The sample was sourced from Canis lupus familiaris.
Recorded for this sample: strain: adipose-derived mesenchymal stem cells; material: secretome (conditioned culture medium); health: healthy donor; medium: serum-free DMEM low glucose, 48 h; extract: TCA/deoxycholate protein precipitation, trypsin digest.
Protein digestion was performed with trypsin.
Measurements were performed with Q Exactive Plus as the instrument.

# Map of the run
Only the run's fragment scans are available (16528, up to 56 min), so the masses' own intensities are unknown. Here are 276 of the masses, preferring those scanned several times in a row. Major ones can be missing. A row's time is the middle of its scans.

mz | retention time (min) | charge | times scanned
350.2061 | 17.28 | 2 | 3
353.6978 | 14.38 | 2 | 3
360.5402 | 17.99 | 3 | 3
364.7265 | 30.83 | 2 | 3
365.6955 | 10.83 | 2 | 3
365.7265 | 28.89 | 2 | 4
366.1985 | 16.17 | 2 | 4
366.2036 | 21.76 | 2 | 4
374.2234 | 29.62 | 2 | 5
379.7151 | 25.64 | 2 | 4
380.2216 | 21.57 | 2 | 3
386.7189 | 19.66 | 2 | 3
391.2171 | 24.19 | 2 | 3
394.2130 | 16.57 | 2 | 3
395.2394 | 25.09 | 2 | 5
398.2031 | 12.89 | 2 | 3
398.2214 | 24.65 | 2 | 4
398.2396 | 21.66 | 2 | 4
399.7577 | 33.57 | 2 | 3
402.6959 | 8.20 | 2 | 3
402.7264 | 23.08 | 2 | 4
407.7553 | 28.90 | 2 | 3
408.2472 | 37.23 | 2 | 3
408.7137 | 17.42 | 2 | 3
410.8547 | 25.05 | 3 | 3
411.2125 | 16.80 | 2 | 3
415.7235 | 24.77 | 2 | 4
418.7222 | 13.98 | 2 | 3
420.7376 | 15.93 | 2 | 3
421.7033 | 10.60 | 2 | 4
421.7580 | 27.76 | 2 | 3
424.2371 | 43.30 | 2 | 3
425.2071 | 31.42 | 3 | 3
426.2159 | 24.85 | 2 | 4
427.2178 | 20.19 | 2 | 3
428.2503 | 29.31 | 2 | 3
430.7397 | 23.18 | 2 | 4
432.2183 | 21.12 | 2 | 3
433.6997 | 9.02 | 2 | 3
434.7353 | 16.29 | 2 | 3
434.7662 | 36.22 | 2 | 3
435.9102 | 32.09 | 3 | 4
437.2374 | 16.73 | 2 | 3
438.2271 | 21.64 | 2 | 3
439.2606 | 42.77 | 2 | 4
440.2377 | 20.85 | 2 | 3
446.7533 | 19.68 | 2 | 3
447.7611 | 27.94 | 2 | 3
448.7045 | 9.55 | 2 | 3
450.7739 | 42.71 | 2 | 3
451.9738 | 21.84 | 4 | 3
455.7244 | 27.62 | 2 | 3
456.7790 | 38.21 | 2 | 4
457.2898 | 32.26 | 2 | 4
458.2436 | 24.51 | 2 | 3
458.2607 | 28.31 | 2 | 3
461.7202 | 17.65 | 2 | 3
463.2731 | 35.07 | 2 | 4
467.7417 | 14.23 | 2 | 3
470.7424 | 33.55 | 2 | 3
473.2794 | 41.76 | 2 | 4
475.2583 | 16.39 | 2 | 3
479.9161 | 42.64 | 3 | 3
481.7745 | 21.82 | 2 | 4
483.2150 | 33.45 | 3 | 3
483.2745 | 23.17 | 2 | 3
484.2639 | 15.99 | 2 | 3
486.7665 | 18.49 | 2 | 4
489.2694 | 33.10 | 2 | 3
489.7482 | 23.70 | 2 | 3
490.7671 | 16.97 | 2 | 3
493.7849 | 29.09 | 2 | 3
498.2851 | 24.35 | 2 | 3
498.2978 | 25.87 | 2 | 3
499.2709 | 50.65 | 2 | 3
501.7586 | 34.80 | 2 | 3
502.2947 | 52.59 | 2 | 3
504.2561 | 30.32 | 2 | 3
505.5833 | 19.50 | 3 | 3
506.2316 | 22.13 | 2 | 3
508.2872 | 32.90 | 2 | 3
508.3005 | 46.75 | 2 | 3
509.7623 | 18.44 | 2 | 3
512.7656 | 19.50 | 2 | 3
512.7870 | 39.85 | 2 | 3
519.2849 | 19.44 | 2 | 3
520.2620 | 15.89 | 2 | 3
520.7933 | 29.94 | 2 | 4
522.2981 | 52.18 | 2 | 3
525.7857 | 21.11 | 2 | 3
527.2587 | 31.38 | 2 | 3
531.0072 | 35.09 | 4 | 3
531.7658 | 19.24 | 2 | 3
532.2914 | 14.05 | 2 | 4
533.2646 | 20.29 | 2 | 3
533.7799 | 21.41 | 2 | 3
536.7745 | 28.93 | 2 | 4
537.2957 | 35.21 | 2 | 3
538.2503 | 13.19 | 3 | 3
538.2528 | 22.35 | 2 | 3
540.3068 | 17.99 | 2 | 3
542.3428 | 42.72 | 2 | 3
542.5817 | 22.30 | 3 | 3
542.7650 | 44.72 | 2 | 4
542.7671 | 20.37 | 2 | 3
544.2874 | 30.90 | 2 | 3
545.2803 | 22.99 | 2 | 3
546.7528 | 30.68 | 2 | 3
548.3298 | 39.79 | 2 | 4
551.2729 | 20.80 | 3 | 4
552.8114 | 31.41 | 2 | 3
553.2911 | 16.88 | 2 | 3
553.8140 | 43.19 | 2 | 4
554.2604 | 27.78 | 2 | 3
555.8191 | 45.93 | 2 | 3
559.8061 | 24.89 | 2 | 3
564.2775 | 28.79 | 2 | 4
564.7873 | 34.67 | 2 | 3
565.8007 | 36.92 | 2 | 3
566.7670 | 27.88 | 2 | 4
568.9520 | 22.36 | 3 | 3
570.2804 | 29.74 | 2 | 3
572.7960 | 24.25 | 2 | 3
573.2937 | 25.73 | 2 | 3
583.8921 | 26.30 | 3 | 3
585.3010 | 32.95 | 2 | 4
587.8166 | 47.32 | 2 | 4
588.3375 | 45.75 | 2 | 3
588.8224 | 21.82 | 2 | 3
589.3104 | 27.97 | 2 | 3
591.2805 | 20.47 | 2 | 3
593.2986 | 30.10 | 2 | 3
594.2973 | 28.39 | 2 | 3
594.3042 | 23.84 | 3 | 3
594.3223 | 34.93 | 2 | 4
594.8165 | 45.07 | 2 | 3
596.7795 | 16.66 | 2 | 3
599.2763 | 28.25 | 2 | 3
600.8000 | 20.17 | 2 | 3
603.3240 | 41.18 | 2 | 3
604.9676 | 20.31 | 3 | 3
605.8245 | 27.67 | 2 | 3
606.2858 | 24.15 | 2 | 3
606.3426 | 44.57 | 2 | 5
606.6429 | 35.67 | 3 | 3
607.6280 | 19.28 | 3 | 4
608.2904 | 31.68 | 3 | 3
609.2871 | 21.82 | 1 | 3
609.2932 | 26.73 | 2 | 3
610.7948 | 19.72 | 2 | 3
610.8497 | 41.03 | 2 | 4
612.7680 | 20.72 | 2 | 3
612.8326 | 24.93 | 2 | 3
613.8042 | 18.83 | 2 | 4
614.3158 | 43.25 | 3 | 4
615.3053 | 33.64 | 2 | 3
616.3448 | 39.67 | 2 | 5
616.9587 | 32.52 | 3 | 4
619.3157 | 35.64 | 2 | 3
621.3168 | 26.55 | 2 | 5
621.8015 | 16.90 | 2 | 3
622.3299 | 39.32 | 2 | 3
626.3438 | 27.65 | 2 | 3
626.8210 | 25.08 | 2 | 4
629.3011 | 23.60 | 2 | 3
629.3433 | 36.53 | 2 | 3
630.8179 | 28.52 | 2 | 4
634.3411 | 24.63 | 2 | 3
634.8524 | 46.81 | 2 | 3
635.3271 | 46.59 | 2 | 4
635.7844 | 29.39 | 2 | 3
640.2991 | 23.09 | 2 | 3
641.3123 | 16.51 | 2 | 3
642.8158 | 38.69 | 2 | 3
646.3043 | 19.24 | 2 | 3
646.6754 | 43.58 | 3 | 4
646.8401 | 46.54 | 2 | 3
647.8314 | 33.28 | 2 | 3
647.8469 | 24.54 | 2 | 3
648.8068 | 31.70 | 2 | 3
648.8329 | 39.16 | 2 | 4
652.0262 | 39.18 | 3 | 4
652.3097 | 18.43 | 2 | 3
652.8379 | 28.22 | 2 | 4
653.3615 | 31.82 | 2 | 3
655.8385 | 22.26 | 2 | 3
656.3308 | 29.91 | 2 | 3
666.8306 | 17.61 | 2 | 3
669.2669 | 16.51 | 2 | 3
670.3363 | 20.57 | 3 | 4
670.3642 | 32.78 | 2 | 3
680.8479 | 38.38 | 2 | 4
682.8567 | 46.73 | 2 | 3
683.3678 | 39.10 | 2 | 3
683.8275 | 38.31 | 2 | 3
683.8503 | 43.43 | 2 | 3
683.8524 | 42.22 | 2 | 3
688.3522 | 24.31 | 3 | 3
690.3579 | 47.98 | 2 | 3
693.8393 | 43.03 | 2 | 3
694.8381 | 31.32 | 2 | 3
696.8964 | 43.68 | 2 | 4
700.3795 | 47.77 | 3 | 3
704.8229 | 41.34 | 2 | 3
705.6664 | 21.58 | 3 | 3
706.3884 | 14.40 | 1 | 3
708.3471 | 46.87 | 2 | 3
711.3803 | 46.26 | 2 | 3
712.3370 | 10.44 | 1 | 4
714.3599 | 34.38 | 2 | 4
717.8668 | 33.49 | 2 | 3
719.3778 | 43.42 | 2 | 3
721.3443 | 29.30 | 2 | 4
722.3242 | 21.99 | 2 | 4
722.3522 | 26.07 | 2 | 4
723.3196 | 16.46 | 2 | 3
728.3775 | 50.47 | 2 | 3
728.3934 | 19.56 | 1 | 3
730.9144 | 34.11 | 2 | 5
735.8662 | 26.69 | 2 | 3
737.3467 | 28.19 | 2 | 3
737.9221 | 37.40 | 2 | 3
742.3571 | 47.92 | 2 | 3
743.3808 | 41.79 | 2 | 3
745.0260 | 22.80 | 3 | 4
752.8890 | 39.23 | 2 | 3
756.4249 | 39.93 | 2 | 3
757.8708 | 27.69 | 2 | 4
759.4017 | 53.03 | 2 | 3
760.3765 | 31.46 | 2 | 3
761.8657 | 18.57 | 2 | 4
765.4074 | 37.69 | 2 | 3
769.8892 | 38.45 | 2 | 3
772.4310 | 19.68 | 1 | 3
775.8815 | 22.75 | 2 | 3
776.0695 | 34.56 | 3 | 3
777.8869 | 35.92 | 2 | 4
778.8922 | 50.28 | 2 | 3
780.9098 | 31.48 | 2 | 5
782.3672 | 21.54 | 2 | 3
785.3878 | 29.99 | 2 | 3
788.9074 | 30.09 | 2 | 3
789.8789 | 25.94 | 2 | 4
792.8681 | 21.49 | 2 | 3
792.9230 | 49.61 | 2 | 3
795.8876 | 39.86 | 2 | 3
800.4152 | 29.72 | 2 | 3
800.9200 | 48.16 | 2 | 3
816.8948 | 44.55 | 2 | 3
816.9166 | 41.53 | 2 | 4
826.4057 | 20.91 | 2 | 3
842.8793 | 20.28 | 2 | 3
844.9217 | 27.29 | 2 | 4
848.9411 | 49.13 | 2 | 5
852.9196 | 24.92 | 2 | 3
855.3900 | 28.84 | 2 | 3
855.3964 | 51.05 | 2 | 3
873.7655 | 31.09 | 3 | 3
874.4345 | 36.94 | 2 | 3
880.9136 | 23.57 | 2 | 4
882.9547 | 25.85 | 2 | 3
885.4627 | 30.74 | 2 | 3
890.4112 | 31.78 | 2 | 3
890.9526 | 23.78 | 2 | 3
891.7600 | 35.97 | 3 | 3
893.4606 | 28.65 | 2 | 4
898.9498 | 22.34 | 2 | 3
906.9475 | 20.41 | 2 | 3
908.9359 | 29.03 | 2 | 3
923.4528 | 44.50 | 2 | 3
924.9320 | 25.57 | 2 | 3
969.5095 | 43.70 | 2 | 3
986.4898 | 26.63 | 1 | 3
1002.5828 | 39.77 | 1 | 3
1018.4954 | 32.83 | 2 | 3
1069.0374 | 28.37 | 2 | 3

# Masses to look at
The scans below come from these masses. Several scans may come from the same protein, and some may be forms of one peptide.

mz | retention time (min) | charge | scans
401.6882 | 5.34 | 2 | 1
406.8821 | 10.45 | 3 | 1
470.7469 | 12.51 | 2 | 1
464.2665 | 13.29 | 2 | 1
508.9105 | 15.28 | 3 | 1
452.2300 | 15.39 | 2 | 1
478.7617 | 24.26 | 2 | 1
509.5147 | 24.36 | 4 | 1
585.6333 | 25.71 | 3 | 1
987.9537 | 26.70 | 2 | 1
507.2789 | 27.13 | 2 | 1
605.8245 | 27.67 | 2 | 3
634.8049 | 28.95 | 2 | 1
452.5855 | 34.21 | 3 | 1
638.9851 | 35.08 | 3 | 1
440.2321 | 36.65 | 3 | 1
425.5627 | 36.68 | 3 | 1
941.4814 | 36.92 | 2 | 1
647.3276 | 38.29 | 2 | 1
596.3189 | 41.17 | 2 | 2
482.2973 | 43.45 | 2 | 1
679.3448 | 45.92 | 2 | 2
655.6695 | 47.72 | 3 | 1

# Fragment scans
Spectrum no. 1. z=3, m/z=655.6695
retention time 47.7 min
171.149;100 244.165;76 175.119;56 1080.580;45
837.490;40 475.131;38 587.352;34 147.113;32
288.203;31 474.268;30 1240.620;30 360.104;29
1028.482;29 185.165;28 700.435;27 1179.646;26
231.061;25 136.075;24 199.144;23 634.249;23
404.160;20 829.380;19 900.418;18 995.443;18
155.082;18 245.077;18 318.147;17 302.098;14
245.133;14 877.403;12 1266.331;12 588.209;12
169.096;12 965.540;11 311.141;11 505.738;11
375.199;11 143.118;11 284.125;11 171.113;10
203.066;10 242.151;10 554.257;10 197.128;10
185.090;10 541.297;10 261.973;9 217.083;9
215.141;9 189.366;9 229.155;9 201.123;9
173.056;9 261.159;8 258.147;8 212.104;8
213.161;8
Assignment: VVDDEDLVDQHLIGELR
Estimated confidence: 99%
Next best: none found
Source protein: Coiled-coil domain-containing protein 80 (CCDC80, A0A8P0SFM7)
Interpreted peaks: [(171.149, "a2+"), (175.119, "y1+"), (1080.580, "y9+"), (837.490, "y7+"), (475.131, "internal-DDED"), (587.352, "y5+"), (288.203, "y2+"), (474.268, "y4+"), (360.104, "internal-DDE"), (700.435, "y6+"), (1179.646, "y10+"), (199.144, "b2+")]

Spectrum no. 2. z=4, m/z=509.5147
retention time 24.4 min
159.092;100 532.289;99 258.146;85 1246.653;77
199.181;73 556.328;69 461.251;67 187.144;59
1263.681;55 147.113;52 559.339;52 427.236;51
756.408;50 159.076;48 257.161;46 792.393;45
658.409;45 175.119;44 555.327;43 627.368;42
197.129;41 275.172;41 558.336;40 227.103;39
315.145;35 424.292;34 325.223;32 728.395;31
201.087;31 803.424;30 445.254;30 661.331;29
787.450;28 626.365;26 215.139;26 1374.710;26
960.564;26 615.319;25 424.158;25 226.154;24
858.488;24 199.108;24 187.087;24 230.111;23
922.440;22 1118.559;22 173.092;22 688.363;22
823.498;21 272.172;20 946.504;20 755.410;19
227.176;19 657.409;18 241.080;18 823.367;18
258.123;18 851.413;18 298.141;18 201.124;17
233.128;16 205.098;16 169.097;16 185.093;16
Assignment: KPVVSAQLHGGGDQEAWQK
Estimated confidence: 99%
Next best: none found
Source protein: Cytosol aminopeptidase (LAP3, A0A8C0M6L4)
Interpreted peaks: [(159.092, "immonium W"), (532.289, "y4+"), (258.146, "y2-NH3+"), (1246.653, "b13+"), (461.251, "y3+"), (147.113, "y1+"), (257.161, "y2-H2O+"), (275.172, "y2+"), (424.292, "b4+"), (325.223, "b3+"), (661.331, "y5+"), (1374.710, "b14+"), (960.564, "b9+"), (615.319, "b13-NH3++"), (226.154, "b2+"), (823.498, "b8+")]

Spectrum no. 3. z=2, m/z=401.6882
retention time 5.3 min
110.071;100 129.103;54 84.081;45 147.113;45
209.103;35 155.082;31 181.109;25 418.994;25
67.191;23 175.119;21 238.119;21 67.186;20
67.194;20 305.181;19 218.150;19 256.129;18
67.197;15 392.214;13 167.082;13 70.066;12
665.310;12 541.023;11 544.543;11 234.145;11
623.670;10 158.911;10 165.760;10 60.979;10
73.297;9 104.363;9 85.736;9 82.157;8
Assignment: HASDTGSK
Estimated confidence: 98%
Next best: none found
Source protein: Calpastatin (CAST, A0A8C0N720)
Interpreted peaks: [(110.071, "immonium H"), (129.103, "y1-H2O+"), (84.081, "immonium K-NH3"), (147.113, "y1+"), (209.103, "b2+"), (181.109, "a2+"), (392.214, "y4+"), (665.310, "y7+"), (234.145, "y2+")]

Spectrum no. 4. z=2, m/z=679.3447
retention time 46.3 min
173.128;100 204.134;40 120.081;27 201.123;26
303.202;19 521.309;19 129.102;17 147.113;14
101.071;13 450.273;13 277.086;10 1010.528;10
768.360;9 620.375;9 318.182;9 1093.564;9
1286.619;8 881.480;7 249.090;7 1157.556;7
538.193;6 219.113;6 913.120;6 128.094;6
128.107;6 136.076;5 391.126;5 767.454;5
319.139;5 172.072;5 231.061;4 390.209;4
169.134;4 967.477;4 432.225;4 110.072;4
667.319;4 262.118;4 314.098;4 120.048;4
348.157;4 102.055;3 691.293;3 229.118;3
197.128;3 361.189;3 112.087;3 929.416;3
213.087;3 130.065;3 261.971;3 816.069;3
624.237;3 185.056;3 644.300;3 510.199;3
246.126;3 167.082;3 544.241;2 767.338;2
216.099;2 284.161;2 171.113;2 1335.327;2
Assignment: unknown

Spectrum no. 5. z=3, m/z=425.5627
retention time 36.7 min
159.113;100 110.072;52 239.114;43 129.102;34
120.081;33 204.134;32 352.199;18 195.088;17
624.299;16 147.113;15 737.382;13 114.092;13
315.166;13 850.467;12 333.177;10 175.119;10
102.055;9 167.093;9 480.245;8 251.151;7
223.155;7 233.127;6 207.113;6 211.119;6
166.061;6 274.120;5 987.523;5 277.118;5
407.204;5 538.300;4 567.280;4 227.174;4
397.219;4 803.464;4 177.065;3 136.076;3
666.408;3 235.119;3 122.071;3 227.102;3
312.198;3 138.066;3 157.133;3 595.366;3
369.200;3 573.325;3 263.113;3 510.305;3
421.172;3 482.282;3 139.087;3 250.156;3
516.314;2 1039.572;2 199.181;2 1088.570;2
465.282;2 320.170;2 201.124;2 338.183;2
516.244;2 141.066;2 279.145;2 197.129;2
Assignment: SVTHLLGSFEGK
Estimated confidence: 99%
Next best: none found
Source protein: Coiled-coil domain-containing protein 80 (CCDC80, A0A8P0SFM7)
Interpreted peaks: [(159.113, "a2+"), (110.072, "immonium H"), (239.114, "internal-TH"), (129.102, "y1-H2O+"), (120.081, "immonium F"), (204.134, "y2+"), (352.199, "internal-THL"), (624.299, "y6+"), (147.113, "y1+"), (737.382, "y7+"), (315.166, "y3-H2O+"), (850.467, "y8+"), (333.177, "y3+"), (102.055, "immonium E"), (167.093, "y3++"), (480.245, "y4+"), (251.151, "internal-HL"), (223.155, "internal-HL-CO"), (211.119, "internal-TH-CO"), (987.523, "y9+"), (277.118, "internal-FE"), (407.204, "b4-H2O+"), (538.300, "b5+"), (567.280, "y5+"), (227.174, "internal-LL"), (369.200, "y7++"), (510.305, "a5+"), (421.172, "internal-GSFE"), (199.181, "internal-LL-CO"), (1088.570, "y10+"), (465.282, "internal-THLL"), (320.170, "internal-VTH-H2O"), (201.124, "internal-VT"), (338.183, "internal-VTH")]

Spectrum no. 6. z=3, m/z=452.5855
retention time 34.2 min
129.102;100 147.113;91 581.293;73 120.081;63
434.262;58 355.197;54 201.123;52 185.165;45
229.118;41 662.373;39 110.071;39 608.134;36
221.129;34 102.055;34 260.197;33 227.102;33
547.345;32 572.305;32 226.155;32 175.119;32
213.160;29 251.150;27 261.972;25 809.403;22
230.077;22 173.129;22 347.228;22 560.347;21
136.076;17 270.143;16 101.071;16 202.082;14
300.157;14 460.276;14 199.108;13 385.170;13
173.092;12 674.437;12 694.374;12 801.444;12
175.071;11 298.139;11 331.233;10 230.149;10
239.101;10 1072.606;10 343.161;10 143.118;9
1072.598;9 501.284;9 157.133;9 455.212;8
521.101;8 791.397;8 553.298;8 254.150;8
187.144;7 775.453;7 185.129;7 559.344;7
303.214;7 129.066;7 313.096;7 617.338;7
Assignment: KPEPELDLSSIK
Estimated confidence: 99%
Next best: none found
Source protein: Calpastatin (CAST, A0A8C0N720)
Interpreted peaks: [(129.102, "y1-H2O+"), (147.113, "y1+"), (581.293, "b5+"), (434.262, "y4+"), (355.197, "b3+"), (662.373, "y6+"), (102.055, "immonium E"), (260.197, "y2+"), (547.345, "y5+"), (226.155, "b2+"), (809.403, "b7+"), (347.228, "y3+"), (694.374, "b6+"), (501.284, "y9++"), (455.212, "internal-PELD"), (791.397, "b7-H2O+"), (553.298, "a5+"), (775.453, "y7+")]

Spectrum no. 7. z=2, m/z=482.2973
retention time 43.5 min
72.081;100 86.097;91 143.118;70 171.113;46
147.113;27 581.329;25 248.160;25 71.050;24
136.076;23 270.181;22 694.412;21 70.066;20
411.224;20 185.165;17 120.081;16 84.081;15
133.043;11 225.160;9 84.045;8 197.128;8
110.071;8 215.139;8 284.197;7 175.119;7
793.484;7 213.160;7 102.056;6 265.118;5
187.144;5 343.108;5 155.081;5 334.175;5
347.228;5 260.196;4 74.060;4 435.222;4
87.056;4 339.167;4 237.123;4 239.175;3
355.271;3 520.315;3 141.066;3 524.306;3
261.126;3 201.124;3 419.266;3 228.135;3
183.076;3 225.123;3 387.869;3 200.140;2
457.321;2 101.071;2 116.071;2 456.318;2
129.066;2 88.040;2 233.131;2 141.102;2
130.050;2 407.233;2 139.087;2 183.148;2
Assignment: GLVLGIYTK
Estimated confidence: 99%
Next best: none found
Source protein: Cytosol aminopeptidase (LAP3, A0A8C0M6L4)
Interpreted peaks: [(72.081, "immonium V"), (86.097, "immonium L/I"), (143.118, "a2+"), (171.113, "b2+"), (147.113, "y1+"), (581.329, "y5+"), (248.160, "y2+"), (136.076, "immonium Y"), (270.181, "b3+"), (694.412, "y6+"), (411.224, "y3+"), (185.165, "internal-LV-CO"), (84.081, "immonium K-NH3"), (284.197, "internal-LGI"), (793.484, "y7+"), (213.160, "internal-LV"), (265.118, "internal-YT"), (334.175, "internal-GIY"), (74.060, "immonium T"), (435.222, "internal-GIYT"), (237.123, "internal-YT-CO"), (524.306, "y4+")]

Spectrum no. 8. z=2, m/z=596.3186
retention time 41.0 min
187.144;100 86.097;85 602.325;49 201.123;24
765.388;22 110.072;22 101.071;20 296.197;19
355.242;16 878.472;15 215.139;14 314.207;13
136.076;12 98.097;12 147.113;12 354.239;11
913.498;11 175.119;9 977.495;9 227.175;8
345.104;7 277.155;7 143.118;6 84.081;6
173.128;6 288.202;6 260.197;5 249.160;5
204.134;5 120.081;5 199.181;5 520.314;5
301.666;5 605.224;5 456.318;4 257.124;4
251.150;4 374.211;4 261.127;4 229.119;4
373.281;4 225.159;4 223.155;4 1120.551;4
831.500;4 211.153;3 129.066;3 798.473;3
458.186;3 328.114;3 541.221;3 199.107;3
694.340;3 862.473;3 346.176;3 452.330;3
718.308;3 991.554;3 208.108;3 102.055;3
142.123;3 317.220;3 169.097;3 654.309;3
Assignment: no confident match

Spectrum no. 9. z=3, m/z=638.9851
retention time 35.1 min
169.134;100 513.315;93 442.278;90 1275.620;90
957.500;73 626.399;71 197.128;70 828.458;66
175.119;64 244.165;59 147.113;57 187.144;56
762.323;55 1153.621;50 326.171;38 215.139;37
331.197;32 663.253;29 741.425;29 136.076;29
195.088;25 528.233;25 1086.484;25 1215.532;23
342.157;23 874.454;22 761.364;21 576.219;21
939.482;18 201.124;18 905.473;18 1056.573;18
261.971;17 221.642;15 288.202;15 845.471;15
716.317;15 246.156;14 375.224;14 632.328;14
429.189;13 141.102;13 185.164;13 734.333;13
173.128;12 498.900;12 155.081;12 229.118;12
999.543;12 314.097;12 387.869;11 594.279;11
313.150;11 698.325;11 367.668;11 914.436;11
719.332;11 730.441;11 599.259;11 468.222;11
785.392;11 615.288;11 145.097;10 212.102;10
Assignment: GHFSM[Oxidation]SVPVESDIAPVAR
Estimated confidence: 99%
Next best: none found
Source protein: Alpha-2-macroglobulin (A2M, Q7SIH1, Bos taurus), a common contaminant
Interpreted peaks: [(169.134, "internal-VP-CO"), (513.315, "y5+"), (442.278, "y4+"), (957.500, "y9+"), (626.399, "y6+"), (197.128, "internal-VP"), (828.458, "y8+"), (175.119, "y1+"), (762.323, "b7+"), (1153.621, "y11+"), (326.171, "internal-PVE"), (663.253, "b6+"), (741.425, "y7+"), (195.088, "b2+"), (528.233, "internal-PVESD"), (342.157, "b3+"), (576.219, "b5+"), (939.482, "y9-H2O+"), (201.124, "internal-VE-CO"), (1056.573, "y10+"), (221.642, "y4++"), (246.156, "y2+"), (429.189, "b4+"), (734.333, "a7+"), (229.118, "internal-VE"), (698.325, "b7-CH4SO+"), (599.259, "b6-CH4SO+")]

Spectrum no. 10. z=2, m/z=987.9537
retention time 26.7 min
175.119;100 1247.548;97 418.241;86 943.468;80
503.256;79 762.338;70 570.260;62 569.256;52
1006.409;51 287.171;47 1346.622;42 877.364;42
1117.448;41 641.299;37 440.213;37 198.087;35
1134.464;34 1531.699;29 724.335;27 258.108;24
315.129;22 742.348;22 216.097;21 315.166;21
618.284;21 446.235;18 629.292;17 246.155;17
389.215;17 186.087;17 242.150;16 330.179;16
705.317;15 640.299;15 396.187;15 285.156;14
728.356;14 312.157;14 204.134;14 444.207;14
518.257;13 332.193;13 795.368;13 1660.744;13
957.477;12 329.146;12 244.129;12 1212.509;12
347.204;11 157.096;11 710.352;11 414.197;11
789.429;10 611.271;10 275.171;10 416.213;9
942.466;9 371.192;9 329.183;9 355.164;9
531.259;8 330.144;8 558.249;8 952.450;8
Assignment: ASGVEGQVLQEDGSDGGGGAGK
Estimated confidence: 99%
Next best: none found
Source protein: Coiled-coil domain-containing protein 80 (CCDC80, A0A8P0SFM7)
Interpreted peaks: [(1247.548, "y14+"), (503.256, "y7+"), (762.338, "y10+"), (1006.409, "y12+"), (287.171, "a4+"), (1346.622, "y15+"), (877.364, "y11+"), (1117.448, "y13-NH3+"), (198.087, "b3-H2O+"), (1134.464, "y13+"), (1531.699, "y17+"), (258.108, "internal-QE"), (315.129, "internal-EGQ"), (216.097, "b3+"), (315.166, "b4+"), (618.284, "y8+"), (446.235, "y6+"), (629.292, "b7+"), (389.215, "y5+"), (186.087, "internal-GQ"), (242.150, "internal-LQ"), (705.317, "y9+"), (285.156, "internal-GQV"), (728.356, "b8+"), (204.134, "y2+"), (444.207, "b5+"), (332.193, "y4+"), (1660.744, "y18+"), (244.129, "internal-SGV"), (157.096, "internal-GV"), (710.352, "b8-H2O+"), (414.197, "internal-VEGQ"), (275.171, "y3+"), (416.213, "a5+"), (371.192, "internal-LQE")]

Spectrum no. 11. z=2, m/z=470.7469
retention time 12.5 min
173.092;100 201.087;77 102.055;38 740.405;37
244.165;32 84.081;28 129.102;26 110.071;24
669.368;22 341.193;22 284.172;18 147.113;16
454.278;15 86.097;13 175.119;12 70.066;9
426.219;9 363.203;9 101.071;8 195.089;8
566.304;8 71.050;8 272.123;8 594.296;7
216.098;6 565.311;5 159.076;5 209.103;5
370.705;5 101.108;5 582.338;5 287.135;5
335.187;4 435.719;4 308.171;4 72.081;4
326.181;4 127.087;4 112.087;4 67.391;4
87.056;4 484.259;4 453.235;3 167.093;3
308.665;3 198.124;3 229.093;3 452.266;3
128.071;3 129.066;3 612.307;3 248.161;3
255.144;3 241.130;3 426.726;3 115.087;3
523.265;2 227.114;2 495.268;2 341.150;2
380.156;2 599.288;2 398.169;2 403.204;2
Assignment: AEASQLGHK
Estimated confidence: 99%
Next best: none found
Source protein: Talin 1 (TLN1, A0A8C0SER8)
Interpreted peaks: [(173.092, "a2+"), (201.087, "b2+"), (102.055, "immonium E"), (740.405, "y7+"), (84.081, "immonium K-NH3"), (129.102, "y1-H2O+"), (110.071, "immonium H"), (669.368, "y6+"), (341.193, "y3+"), (284.172, "y2+"), (147.113, "y1+"), (454.278, "y4+"), (86.097, "immonium L/I"), (426.219, "y8-H2O++"), (101.071, "immonium Q"), (195.089, "internal-GH"), (272.123, "b3+"), (216.098, "internal-SQ"), (565.311, "y5-NH3+"), (159.076, "internal-AS"), (370.705, "y7++"), (101.108, "immonium K"), (582.338, "y5+"), (287.135, "internal-ASQ"), (335.187, "y6++"), (308.171, "internal-LGH"), (326.181, "y6-H2O++"), (167.093, "internal-GH-CO")]

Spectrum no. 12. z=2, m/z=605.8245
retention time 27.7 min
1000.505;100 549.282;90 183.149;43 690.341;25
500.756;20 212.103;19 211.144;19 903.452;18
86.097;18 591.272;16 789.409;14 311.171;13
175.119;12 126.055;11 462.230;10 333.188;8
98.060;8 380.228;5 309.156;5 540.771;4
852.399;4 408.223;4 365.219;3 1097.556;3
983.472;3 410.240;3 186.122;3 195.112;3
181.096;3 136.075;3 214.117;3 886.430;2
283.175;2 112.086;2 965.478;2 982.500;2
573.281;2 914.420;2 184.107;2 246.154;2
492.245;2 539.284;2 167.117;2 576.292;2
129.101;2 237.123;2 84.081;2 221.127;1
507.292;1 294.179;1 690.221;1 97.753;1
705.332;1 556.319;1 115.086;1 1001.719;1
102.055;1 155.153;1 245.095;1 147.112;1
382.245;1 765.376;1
Assignment: LPPNVVEESAR
Estimated confidence: 99%
Next best: none found
Source protein: Alpha-2-macroglobulin (A2M, Q7SIH1, Bos taurus), a common contaminant
Interpreted peaks: [(1000.505, "y9+"), (549.282, "y10++"), (183.149, "a2+"), (690.341, "y6+"), (500.756, "y9++"), (212.103, "internal-PN"), (211.144, "b2+"), (903.452, "y8+"), (86.097, "immonium L/I"), (591.272, "y5+"), (789.409, "y7+"), (311.171, "internal-PNV"), (175.119, "y1+"), (462.230, "y4+"), (333.188, "y3+"), (309.156, "internal-PPN"), (540.771, "y10-NH3++"), (408.223, "internal-PPNV"), (1097.556, "y10+"), (983.472, "y9-NH3+"), (410.240, "internal-PNVV"), (186.122, "internal-NV-CO"), (195.112, "internal-PP"), (214.117, "internal-NV"), (886.430, "y8-NH3+"), (112.086, "immonium R-NH3"), (982.500, "y9-H2O+"), (184.107, "internal-PN-CO"), (246.154, "y2+"), (492.245, "y9-NH3++"), (539.284, "internal-PNVVE"), (167.117, "internal-PP-CO"), (507.292, "internal-PPNVV"), (102.055, "immonium E")]

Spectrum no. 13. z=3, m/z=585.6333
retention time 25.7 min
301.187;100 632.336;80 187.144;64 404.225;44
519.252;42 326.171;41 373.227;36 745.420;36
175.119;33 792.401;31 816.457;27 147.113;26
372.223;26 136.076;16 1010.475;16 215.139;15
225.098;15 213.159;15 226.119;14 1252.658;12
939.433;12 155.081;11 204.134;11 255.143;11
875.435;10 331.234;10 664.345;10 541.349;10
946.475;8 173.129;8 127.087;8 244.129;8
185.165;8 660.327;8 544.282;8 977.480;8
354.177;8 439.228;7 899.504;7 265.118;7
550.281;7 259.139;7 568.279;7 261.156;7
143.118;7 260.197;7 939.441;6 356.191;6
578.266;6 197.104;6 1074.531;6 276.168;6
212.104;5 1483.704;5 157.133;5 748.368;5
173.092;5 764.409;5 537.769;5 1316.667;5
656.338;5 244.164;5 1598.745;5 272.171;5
Assignment: TLSHPQQM[Oxidation]ALLDQTR
Estimated confidence: 99%
Next best: none found
Source protein: Talin 1 (TLN1, A0A8C0SER8)
Interpreted peaks: [(632.336, "y5+"), (187.144, "a2+"), (404.225, "y3+"), (519.252, "y4+"), (745.420, "y6+"), (175.119, "y1+"), (792.401, "b7+"), (816.457, "y7+"), (1010.475, "b9+"), (215.139, "b2+"), (225.098, "internal-SH"), (226.119, "internal-PQ"), (1252.658, "y11-CH4SO+"), (939.433, "b8+"), (875.435, "b8-CH4SO+"), (664.345, "b6+"), (946.475, "y8-NH3+"), (354.177, "internal-PQQ"), (439.228, "b4+"), (259.139, "y2-NH3+"), (197.104, "internal-SH-CO"), (1074.531, "y9-NH3+"), (276.168, "y2+"), (764.409, "a7+"), (537.769, "y9-NH3++"), (1316.667, "y11+")]

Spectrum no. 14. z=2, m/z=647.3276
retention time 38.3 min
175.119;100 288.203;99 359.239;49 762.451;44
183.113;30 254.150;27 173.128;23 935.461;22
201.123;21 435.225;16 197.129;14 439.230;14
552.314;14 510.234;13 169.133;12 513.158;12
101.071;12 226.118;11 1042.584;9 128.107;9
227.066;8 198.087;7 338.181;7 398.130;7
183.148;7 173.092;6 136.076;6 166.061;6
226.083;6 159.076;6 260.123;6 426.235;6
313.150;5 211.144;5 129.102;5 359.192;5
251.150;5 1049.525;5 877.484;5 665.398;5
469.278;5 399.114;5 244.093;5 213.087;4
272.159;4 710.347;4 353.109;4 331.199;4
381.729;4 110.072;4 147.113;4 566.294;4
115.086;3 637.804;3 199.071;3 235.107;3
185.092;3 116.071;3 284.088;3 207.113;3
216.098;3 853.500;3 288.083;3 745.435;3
Assignment: VTASPQSLC[Trioxidation]ALR
Estimated confidence: 90%
Next best: none found
Source protein: Alpha-2-macroglobulin (A2M, Q7SIH1, Bos taurus), a common contaminant
Interpreted peaks: [(175.119, "y1+"), (288.203, "y2+"), (359.239, "y3+"), (183.113, "b2-H2O+"), (254.150, "b3-H2O+"), (173.128, "a2+"), (935.461, "y8+"), (201.123, "b2+"), (510.234, "y4+"), (101.071, "immonium Q"), (226.118, "internal-PQ"), (198.087, "internal-QS-H2O"), (173.092, "internal-TA"), (159.076, "internal-AS"), (260.123, "internal-TAS"), (426.235, "internal-PQSL"), (313.150, "internal-SPQ"), (359.192, "b4+"), (272.159, "b3+"), (710.347, "y6+"), (331.199, "a4+"), (566.294, "b6-H2O+"), (185.092, "internal-SP"), (216.098, "internal-QS")]

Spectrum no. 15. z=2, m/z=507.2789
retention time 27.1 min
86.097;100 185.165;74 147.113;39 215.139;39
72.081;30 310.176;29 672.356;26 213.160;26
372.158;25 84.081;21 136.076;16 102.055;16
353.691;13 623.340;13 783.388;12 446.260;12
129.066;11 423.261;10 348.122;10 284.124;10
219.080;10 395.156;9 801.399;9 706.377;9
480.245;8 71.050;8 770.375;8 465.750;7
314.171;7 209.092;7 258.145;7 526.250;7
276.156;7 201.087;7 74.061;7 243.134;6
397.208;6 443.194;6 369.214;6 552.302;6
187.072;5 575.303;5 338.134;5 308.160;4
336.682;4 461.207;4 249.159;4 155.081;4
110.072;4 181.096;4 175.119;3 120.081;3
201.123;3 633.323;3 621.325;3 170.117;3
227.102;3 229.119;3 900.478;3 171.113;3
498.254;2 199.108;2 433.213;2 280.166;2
Assignment: LVEPEGLEK
Estimated confidence: 85%
Next best: LVEPEGIEK 15%
Source protein: Alpha-2-macroglobulin (A2M, Q7SIH1, Bos taurus), a common contaminant
Interpreted peaks (first sequence): [(86.097, "immonium L/I"), (185.165, "a2+"), (147.113, "y1+"), (215.139, "internal-LE-CO"), (72.081, "immonium V"), (672.356, "y6+"), (213.160, "b2+"), (84.081, "immonium K-NH3"), (102.055, "immonium E"), (783.388, "y7-H2O+"), (446.260, "y4+"), (284.124, "internal-PEG"), (801.399, "y7+"), (209.092, "internal-EP-H2O"), (258.145, "y2-H2O+"), (526.250, "internal-PEGLE"), (276.156, "y2+"), (243.134, "internal-LE"), (397.208, "internal-PEGL"), (187.072, "internal-EG"), (575.303, "y5+"), (336.682, "y6++"), (201.123, "internal-VE-CO"), (227.102, "internal-EP"), (229.119, "internal-VE"), (171.113, "internal-GL"), (199.108, "internal-EP-CO")]

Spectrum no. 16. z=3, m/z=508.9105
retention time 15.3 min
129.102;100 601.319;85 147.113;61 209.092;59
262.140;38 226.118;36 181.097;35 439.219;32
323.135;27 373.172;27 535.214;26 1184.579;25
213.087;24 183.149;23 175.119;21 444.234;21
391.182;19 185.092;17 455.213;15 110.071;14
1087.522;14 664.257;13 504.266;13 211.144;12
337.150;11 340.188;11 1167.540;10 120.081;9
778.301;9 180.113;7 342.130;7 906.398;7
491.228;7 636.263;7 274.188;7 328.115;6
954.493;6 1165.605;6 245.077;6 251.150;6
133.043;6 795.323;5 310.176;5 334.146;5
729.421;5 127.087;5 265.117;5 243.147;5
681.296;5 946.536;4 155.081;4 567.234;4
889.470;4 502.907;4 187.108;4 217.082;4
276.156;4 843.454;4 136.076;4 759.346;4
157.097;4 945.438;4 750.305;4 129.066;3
Assignment: QPDPDENKPIEDK
Estimated confidence: 99%
Next best: none found
Source protein: Calpastatin (CAST, A0A8C0N720)
Interpreted peaks: [(129.102, "y1-H2O+"), (601.319, "y5+"), (147.113, "y1+"), (209.092, "b2-NH3+"), (262.140, "y2+"), (226.118, "b2+"), (323.135, "b3-H2O+"), (373.172, "y3-H2O+"), (535.214, "b5-H2O+"), (1184.579, "y10+"), (213.087, "internal-PD"), (183.149, "internal-PI-CO"), (391.182, "y3+"), (185.092, "internal-PD-CO"), (455.213, "internal-PIED"), (1087.522, "y9+"), (664.257, "b6-H2O+"), (504.266, "y4+"), (211.144, "internal-PI"), (340.188, "internal-PIE"), (778.301, "b7-H2O+"), (342.130, "internal-PDE"), (906.398, "b8-H2O+"), (328.115, "internal-DPD"), (954.493, "y8-H2O+"), (245.077, "internal-DE"), (729.421, "y6+"), (243.147, "internal-NK"), (681.296, "b12-NH3++"), (502.907, "p-H2O+++"), (217.082, "internal-DE-CO"), (843.454, "y7+")]

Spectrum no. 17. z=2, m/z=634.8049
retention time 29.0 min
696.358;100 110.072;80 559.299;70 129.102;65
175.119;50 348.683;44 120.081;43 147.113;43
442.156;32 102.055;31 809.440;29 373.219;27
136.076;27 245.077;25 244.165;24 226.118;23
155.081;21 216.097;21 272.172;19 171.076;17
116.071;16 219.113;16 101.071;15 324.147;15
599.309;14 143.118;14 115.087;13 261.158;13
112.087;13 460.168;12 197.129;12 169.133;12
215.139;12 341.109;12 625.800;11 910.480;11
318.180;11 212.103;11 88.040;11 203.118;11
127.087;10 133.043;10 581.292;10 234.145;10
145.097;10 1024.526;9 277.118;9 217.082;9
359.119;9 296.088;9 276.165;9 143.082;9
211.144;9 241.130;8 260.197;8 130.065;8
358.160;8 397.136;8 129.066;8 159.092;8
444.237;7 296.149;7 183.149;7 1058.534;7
Assignment: EDNTIHWTRP
Estimated confidence: 99%
Next best: none found
Source protein: Alpha-2-macroglobulin (A2M, Q7SIH1, Bos taurus), a common contaminant
Interpreted peaks: [(696.358, "y5+"), (110.072, "immonium H"), (559.299, "y4+"), (348.683, "y5++"), (442.156, "b4-H2O+"), (102.055, "a1+"), (809.440, "y6+"), (373.219, "y3+"), (245.077, "b2+"), (216.097, "internal-NT"), (272.172, "y2+"), (116.071, "y1+"), (324.147, "internal-HW"), (112.087, "immonium R-NH3"), (460.168, "b4+"), (197.129, "internal-TI-H2O"), (215.139, "internal-TI"), (341.109, "b3-H2O+"), (625.800, "p-H2O++"), (910.480, "y7+"), (88.040, "immonium D"), (581.292, "internal-HWTR"), (1024.526, "y8+"), (217.082, "a2+"), (359.119, "b3+"), (159.092, "immonium W"), (444.237, "internal-WTR"), (296.149, "internal-HW-CO")]

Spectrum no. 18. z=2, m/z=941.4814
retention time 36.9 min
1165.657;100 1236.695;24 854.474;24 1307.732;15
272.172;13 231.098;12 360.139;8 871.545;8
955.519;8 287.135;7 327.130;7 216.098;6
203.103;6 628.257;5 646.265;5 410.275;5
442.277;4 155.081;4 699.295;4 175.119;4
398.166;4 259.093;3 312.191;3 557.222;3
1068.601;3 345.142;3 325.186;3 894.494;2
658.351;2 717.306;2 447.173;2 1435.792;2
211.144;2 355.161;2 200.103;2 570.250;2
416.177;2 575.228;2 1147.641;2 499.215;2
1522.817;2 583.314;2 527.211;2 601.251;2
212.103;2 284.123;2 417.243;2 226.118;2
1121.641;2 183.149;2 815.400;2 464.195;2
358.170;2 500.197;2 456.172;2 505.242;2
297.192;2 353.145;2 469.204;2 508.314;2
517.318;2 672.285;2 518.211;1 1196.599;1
Assignment: TEESQAAPLTPVSEAVPR
Estimated confidence: 99%
Next best: none found
Source protein: Calpastatin (CAST, A0A8C0N720)
Interpreted peaks: [(1165.657, "y11+"), (1236.695, "y12+"), (854.474, "y8+"), (1307.732, "y13+"), (272.172, "y2+"), (231.098, "b2+"), (360.139, "b3+"), (955.519, "y9+"), (287.135, "internal-SQA"), (327.130, "internal-ESQ-H2O"), (216.098, "internal-SQ"), (203.103, "a2+"), (628.257, "b6-H2O+"), (646.265, "b6+"), (442.277, "y4+"), (699.295, "b7-H2O+"), (175.119, "y1+"), (259.093, "internal-EE"), (312.191, "internal-PLT"), (557.222, "b5-H2O+"), (1068.601, "y10+"), (345.142, "internal-ESQ"), (658.351, "y6+"), (717.306, "b7+"), (447.173, "b4+"), (1435.792, "y14+"), (211.144, "internal-PL"), (200.103, "internal-QA"), (416.177, "internal-ESQA"), (575.228, "b5+"), (1147.641, "y11-H2O+"), (1522.817, "y15+"), (183.149, "internal-PL-CO"), (358.170, "internal-SQAA"), (508.314, "internal-PLTPV")]

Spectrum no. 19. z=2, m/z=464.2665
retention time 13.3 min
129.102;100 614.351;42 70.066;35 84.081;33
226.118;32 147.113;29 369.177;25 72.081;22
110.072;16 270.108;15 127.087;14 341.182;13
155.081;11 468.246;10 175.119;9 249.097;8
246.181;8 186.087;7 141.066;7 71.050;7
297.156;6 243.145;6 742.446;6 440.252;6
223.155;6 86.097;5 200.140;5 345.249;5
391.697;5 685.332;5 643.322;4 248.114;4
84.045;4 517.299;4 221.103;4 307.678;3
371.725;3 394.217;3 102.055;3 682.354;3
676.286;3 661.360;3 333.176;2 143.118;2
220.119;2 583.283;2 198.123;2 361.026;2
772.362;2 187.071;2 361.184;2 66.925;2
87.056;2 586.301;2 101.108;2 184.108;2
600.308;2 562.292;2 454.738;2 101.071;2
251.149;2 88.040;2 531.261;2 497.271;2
Assignment: ANKPGDVVK
Estimated confidence: 99%
Next best: none found
Source protein: Cytosol aminopeptidase (LAP3, A0A8C0M6L4)
Interpreted peaks: [(129.102, "y1-H2O+"), (614.351, "y6+"), (70.066, "immonium P"), (84.081, "immonium K-NH3"), (226.118, "b5-NH3++"), (147.113, "y1+"), (369.177, "internal-PGDV"), (72.081, "immonium V"), (270.108, "internal-PGD"), (468.246, "internal-PGDVV"), (246.181, "y2+"), (186.087, "b2+"), (297.156, "b3-NH3+"), (742.446, "y7+"), (345.249, "y3+"), (517.299, "y5+"), (307.678, "y6++"), (371.725, "y7++"), (682.354, "b7+"), (583.283, "b6+"), (87.056, "immonium N"), (101.108, "immonium K"), (88.040, "immonium D")]

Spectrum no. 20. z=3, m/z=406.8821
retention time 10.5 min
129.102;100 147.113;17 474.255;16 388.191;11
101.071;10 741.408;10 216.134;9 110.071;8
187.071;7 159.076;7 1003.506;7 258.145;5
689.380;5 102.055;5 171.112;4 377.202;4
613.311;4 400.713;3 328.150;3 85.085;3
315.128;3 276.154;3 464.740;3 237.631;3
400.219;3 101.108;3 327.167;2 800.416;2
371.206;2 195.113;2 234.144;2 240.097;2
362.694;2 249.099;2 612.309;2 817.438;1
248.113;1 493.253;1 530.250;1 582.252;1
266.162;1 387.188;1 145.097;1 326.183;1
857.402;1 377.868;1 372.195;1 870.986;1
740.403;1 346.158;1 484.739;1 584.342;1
Assignment: SKGEQSKPTEK
Estimated confidence: 99%
Next best: none found
Source protein: Calpastatin (CAST, A0A8C0N720)
Interpreted peaks: [(129.102, "y1-H2O+"), (147.113, "y1+"), (474.255, "y4+"), (101.071, "immonium Q"), (216.134, "b2+"), (1003.506, "y9+"), (258.145, "y2-H2O+"), (689.380, "y6+"), (102.055, "immonium E"), (377.202, "y3+"), (400.713, "y7-NH3++"), (328.150, "internal-PTE"), (315.128, "internal-GEQ"), (276.154, "y2+"), (464.740, "y8-H2O++"), (237.631, "y4++"), (400.219, "y7-H2O++"), (101.108, "immonium K"), (800.416, "y7-NH3+"), (817.438, "y7+"), (493.253, "y9-H2O++"), (530.250, "b5+"), (377.868, "y10+++"), (584.342, "y5-H2O+")]

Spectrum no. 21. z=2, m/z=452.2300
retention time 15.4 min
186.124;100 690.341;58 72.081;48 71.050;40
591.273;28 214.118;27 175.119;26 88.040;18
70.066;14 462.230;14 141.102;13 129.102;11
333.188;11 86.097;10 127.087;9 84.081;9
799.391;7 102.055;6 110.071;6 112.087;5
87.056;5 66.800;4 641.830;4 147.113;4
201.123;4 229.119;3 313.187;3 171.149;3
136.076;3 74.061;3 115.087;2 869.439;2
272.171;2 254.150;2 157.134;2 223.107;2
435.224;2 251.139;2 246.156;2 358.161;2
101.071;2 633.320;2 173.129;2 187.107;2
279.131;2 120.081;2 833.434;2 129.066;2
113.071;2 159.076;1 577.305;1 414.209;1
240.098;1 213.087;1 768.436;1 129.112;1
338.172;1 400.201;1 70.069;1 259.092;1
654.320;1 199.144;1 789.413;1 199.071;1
Compared with scan 12, this peptide measures about 307.19 Da lighter. The peaks in common include scan 12's y1+, y2+, y3+, y4+, y5+, y6+ and y7+.
Assignment: NVVEESAR
Estimated confidence: 99%
Next best: none found
Source protein: Alpha-2-macroglobulin (A2M, Q7SIH1, Bos taurus), a common contaminant
Interpreted peaks: [(186.124, "a2+"), (690.341, "y6+"), (72.081, "immonium V"), (591.273, "y5+"), (214.118, "b2+"), (175.119, "y1+"), (462.230, "y4+"), (333.188, "y3+"), (102.055, "immonium E"), (112.087, "immonium R-NH3"), (87.056, "a1+"), (201.123, "internal-VE-CO"), (229.119, "internal-VE"), (313.187, "b3+"), (171.149, "internal-VV-CO"), (223.107, "y4-NH3++"), (246.156, "y2+"), (358.161, "internal-VEE"), (159.076, "internal-SA"), (129.112, "immonium R"), (259.092, "internal-EE"), (199.144, "internal-VV"), (789.413, "y7+")]

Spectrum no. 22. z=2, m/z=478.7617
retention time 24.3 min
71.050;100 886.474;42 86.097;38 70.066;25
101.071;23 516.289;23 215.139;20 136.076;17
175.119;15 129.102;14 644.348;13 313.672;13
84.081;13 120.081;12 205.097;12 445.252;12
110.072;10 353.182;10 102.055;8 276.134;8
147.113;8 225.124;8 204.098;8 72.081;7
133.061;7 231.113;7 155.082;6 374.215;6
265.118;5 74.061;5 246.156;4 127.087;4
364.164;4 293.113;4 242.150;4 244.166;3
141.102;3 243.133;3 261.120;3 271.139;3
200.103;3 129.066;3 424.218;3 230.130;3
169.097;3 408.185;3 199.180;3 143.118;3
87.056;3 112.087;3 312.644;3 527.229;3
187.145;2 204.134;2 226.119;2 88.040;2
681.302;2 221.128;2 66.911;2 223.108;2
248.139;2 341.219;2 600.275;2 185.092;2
Assignment: no peptide assigned

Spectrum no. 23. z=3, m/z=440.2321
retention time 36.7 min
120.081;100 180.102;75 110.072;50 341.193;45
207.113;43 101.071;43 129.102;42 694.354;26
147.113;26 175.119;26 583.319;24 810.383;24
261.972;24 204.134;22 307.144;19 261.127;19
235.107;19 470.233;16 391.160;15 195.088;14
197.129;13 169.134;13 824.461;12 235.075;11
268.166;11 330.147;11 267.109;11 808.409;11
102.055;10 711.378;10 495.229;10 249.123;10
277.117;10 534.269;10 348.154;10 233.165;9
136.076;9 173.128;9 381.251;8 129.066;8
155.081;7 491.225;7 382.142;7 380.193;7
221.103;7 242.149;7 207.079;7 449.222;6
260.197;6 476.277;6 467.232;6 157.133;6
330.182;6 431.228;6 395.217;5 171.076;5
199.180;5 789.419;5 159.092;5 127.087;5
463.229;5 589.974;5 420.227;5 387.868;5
Assignment: LM[Oxidation]SFLQLEHGK
Estimated confidence: 99%
Next best: none found
Source protein: Coiled-coil domain-containing protein 80 (CCDC80, A0A8P0SFM7)
Interpreted peaks: [(120.081, "immonium F"), (110.072, "immonium H"), (341.193, "y3+"), (101.071, "immonium Q"), (129.102, "y1-H2O+"), (694.354, "y6-NH3+"), (147.113, "y1+"), (583.319, "y5+"), (204.134, "y2+"), (261.127, "b2+"), (470.233, "y4+"), (197.129, "b2-CH4SO+"), (824.461, "y7+"), (330.147, "b3-H2O+"), (102.055, "immonium E"), (711.378, "y6+"), (495.229, "b4+"), (382.142, "internal-M[Oxidation]SF"), (380.193, "internal-LEH"), (467.232, "a4+"), (431.228, "b4-CH4SO+")]

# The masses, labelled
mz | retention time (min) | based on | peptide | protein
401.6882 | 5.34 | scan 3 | HASDTGSK | CAST
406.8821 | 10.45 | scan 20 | SKGEQSKPTEK | CAST
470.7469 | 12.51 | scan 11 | AEASQLGHK | TLN1
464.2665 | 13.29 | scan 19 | ANKPGDVVK | LAP3
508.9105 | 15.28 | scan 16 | QPDPDENKPIEDK | CAST
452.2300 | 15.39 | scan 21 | NVVEESAR | A2M of Bos taurus, a contaminant
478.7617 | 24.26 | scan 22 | unassigned | -
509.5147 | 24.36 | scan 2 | KPVVSAQLHGGGDQEAWQK | LAP3
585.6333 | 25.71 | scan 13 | TLSHPQQM[Oxidation]ALLDQTR | TLN1
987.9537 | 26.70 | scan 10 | ASGVEGQVLQEDGSDGGGGAGK | CCDC80
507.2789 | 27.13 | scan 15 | LVEPEGLEK | A2M of Bos taurus, a contaminant
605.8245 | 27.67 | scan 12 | LPPNVVEESAR | A2M of Bos taurus, a contaminant
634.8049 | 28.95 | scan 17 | EDNTIHWTRP | A2M of Bos taurus, a contaminant
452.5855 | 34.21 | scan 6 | KPEPELDLSSIK | CAST
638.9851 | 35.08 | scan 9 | GHFSM[Oxidation]SVPVESDIAPVAR | A2M of Bos taurus, a contaminant
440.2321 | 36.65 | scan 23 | LM[Oxidation]SFLQLEHGK | CCDC80
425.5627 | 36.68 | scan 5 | SVTHLLGSFEGK | CCDC80
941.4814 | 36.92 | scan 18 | TEESQAAPLTPVSEAVPR | CAST
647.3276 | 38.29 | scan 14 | VTASPQSLC[Trioxidation]ALR | A2M of Bos taurus, a contaminant
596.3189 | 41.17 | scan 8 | unassigned | -
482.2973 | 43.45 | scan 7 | GLVLGIYTK | LAP3
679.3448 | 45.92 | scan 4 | unassigned | -
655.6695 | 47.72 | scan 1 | VVDDEDLVDQHLIGELR | CCDC80

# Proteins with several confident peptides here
- Scans 1, 5, 10 and 23: 4 peptides of Coiled-coil domain-containing protein 80 (CCDC80, A0A8P0SFM7). These scans cover residues 254-264, 315-336, 623-634 and 698-714 of its 962 residues.
- Scans 2, 7 and 19: 3 peptides of Cytosol aminopeptidase (LAP3, A0A8C0M6L4). These scans cover residues 35-43, 170-188 and 343-351 of its 519 residues.
- Scans 3, 6, 16, 18 and 20: 5 peptides of Calpastatin (CAST, A0A8C0N720). These scans cover residues 152-159, 392-403, 471-499 and 673-685 of its 918 residues.
- Scans 9, 12, 14, 15, 17 and 21: 6 peptides of Alpha-2-macroglobulin (A2M, Q7SIH1, Bos taurus), a common contaminant. These scans cover residues 522-539, 587-598, 905-913, 972-982 and 1214-1223 of its 1510 residues.
- Scans 11 and 13: 2 peptides of Talin 1 (TLN1, A0A8C0SER8). These scans cover residues 1739-1747 and 1769-1783 of its 2558 residues.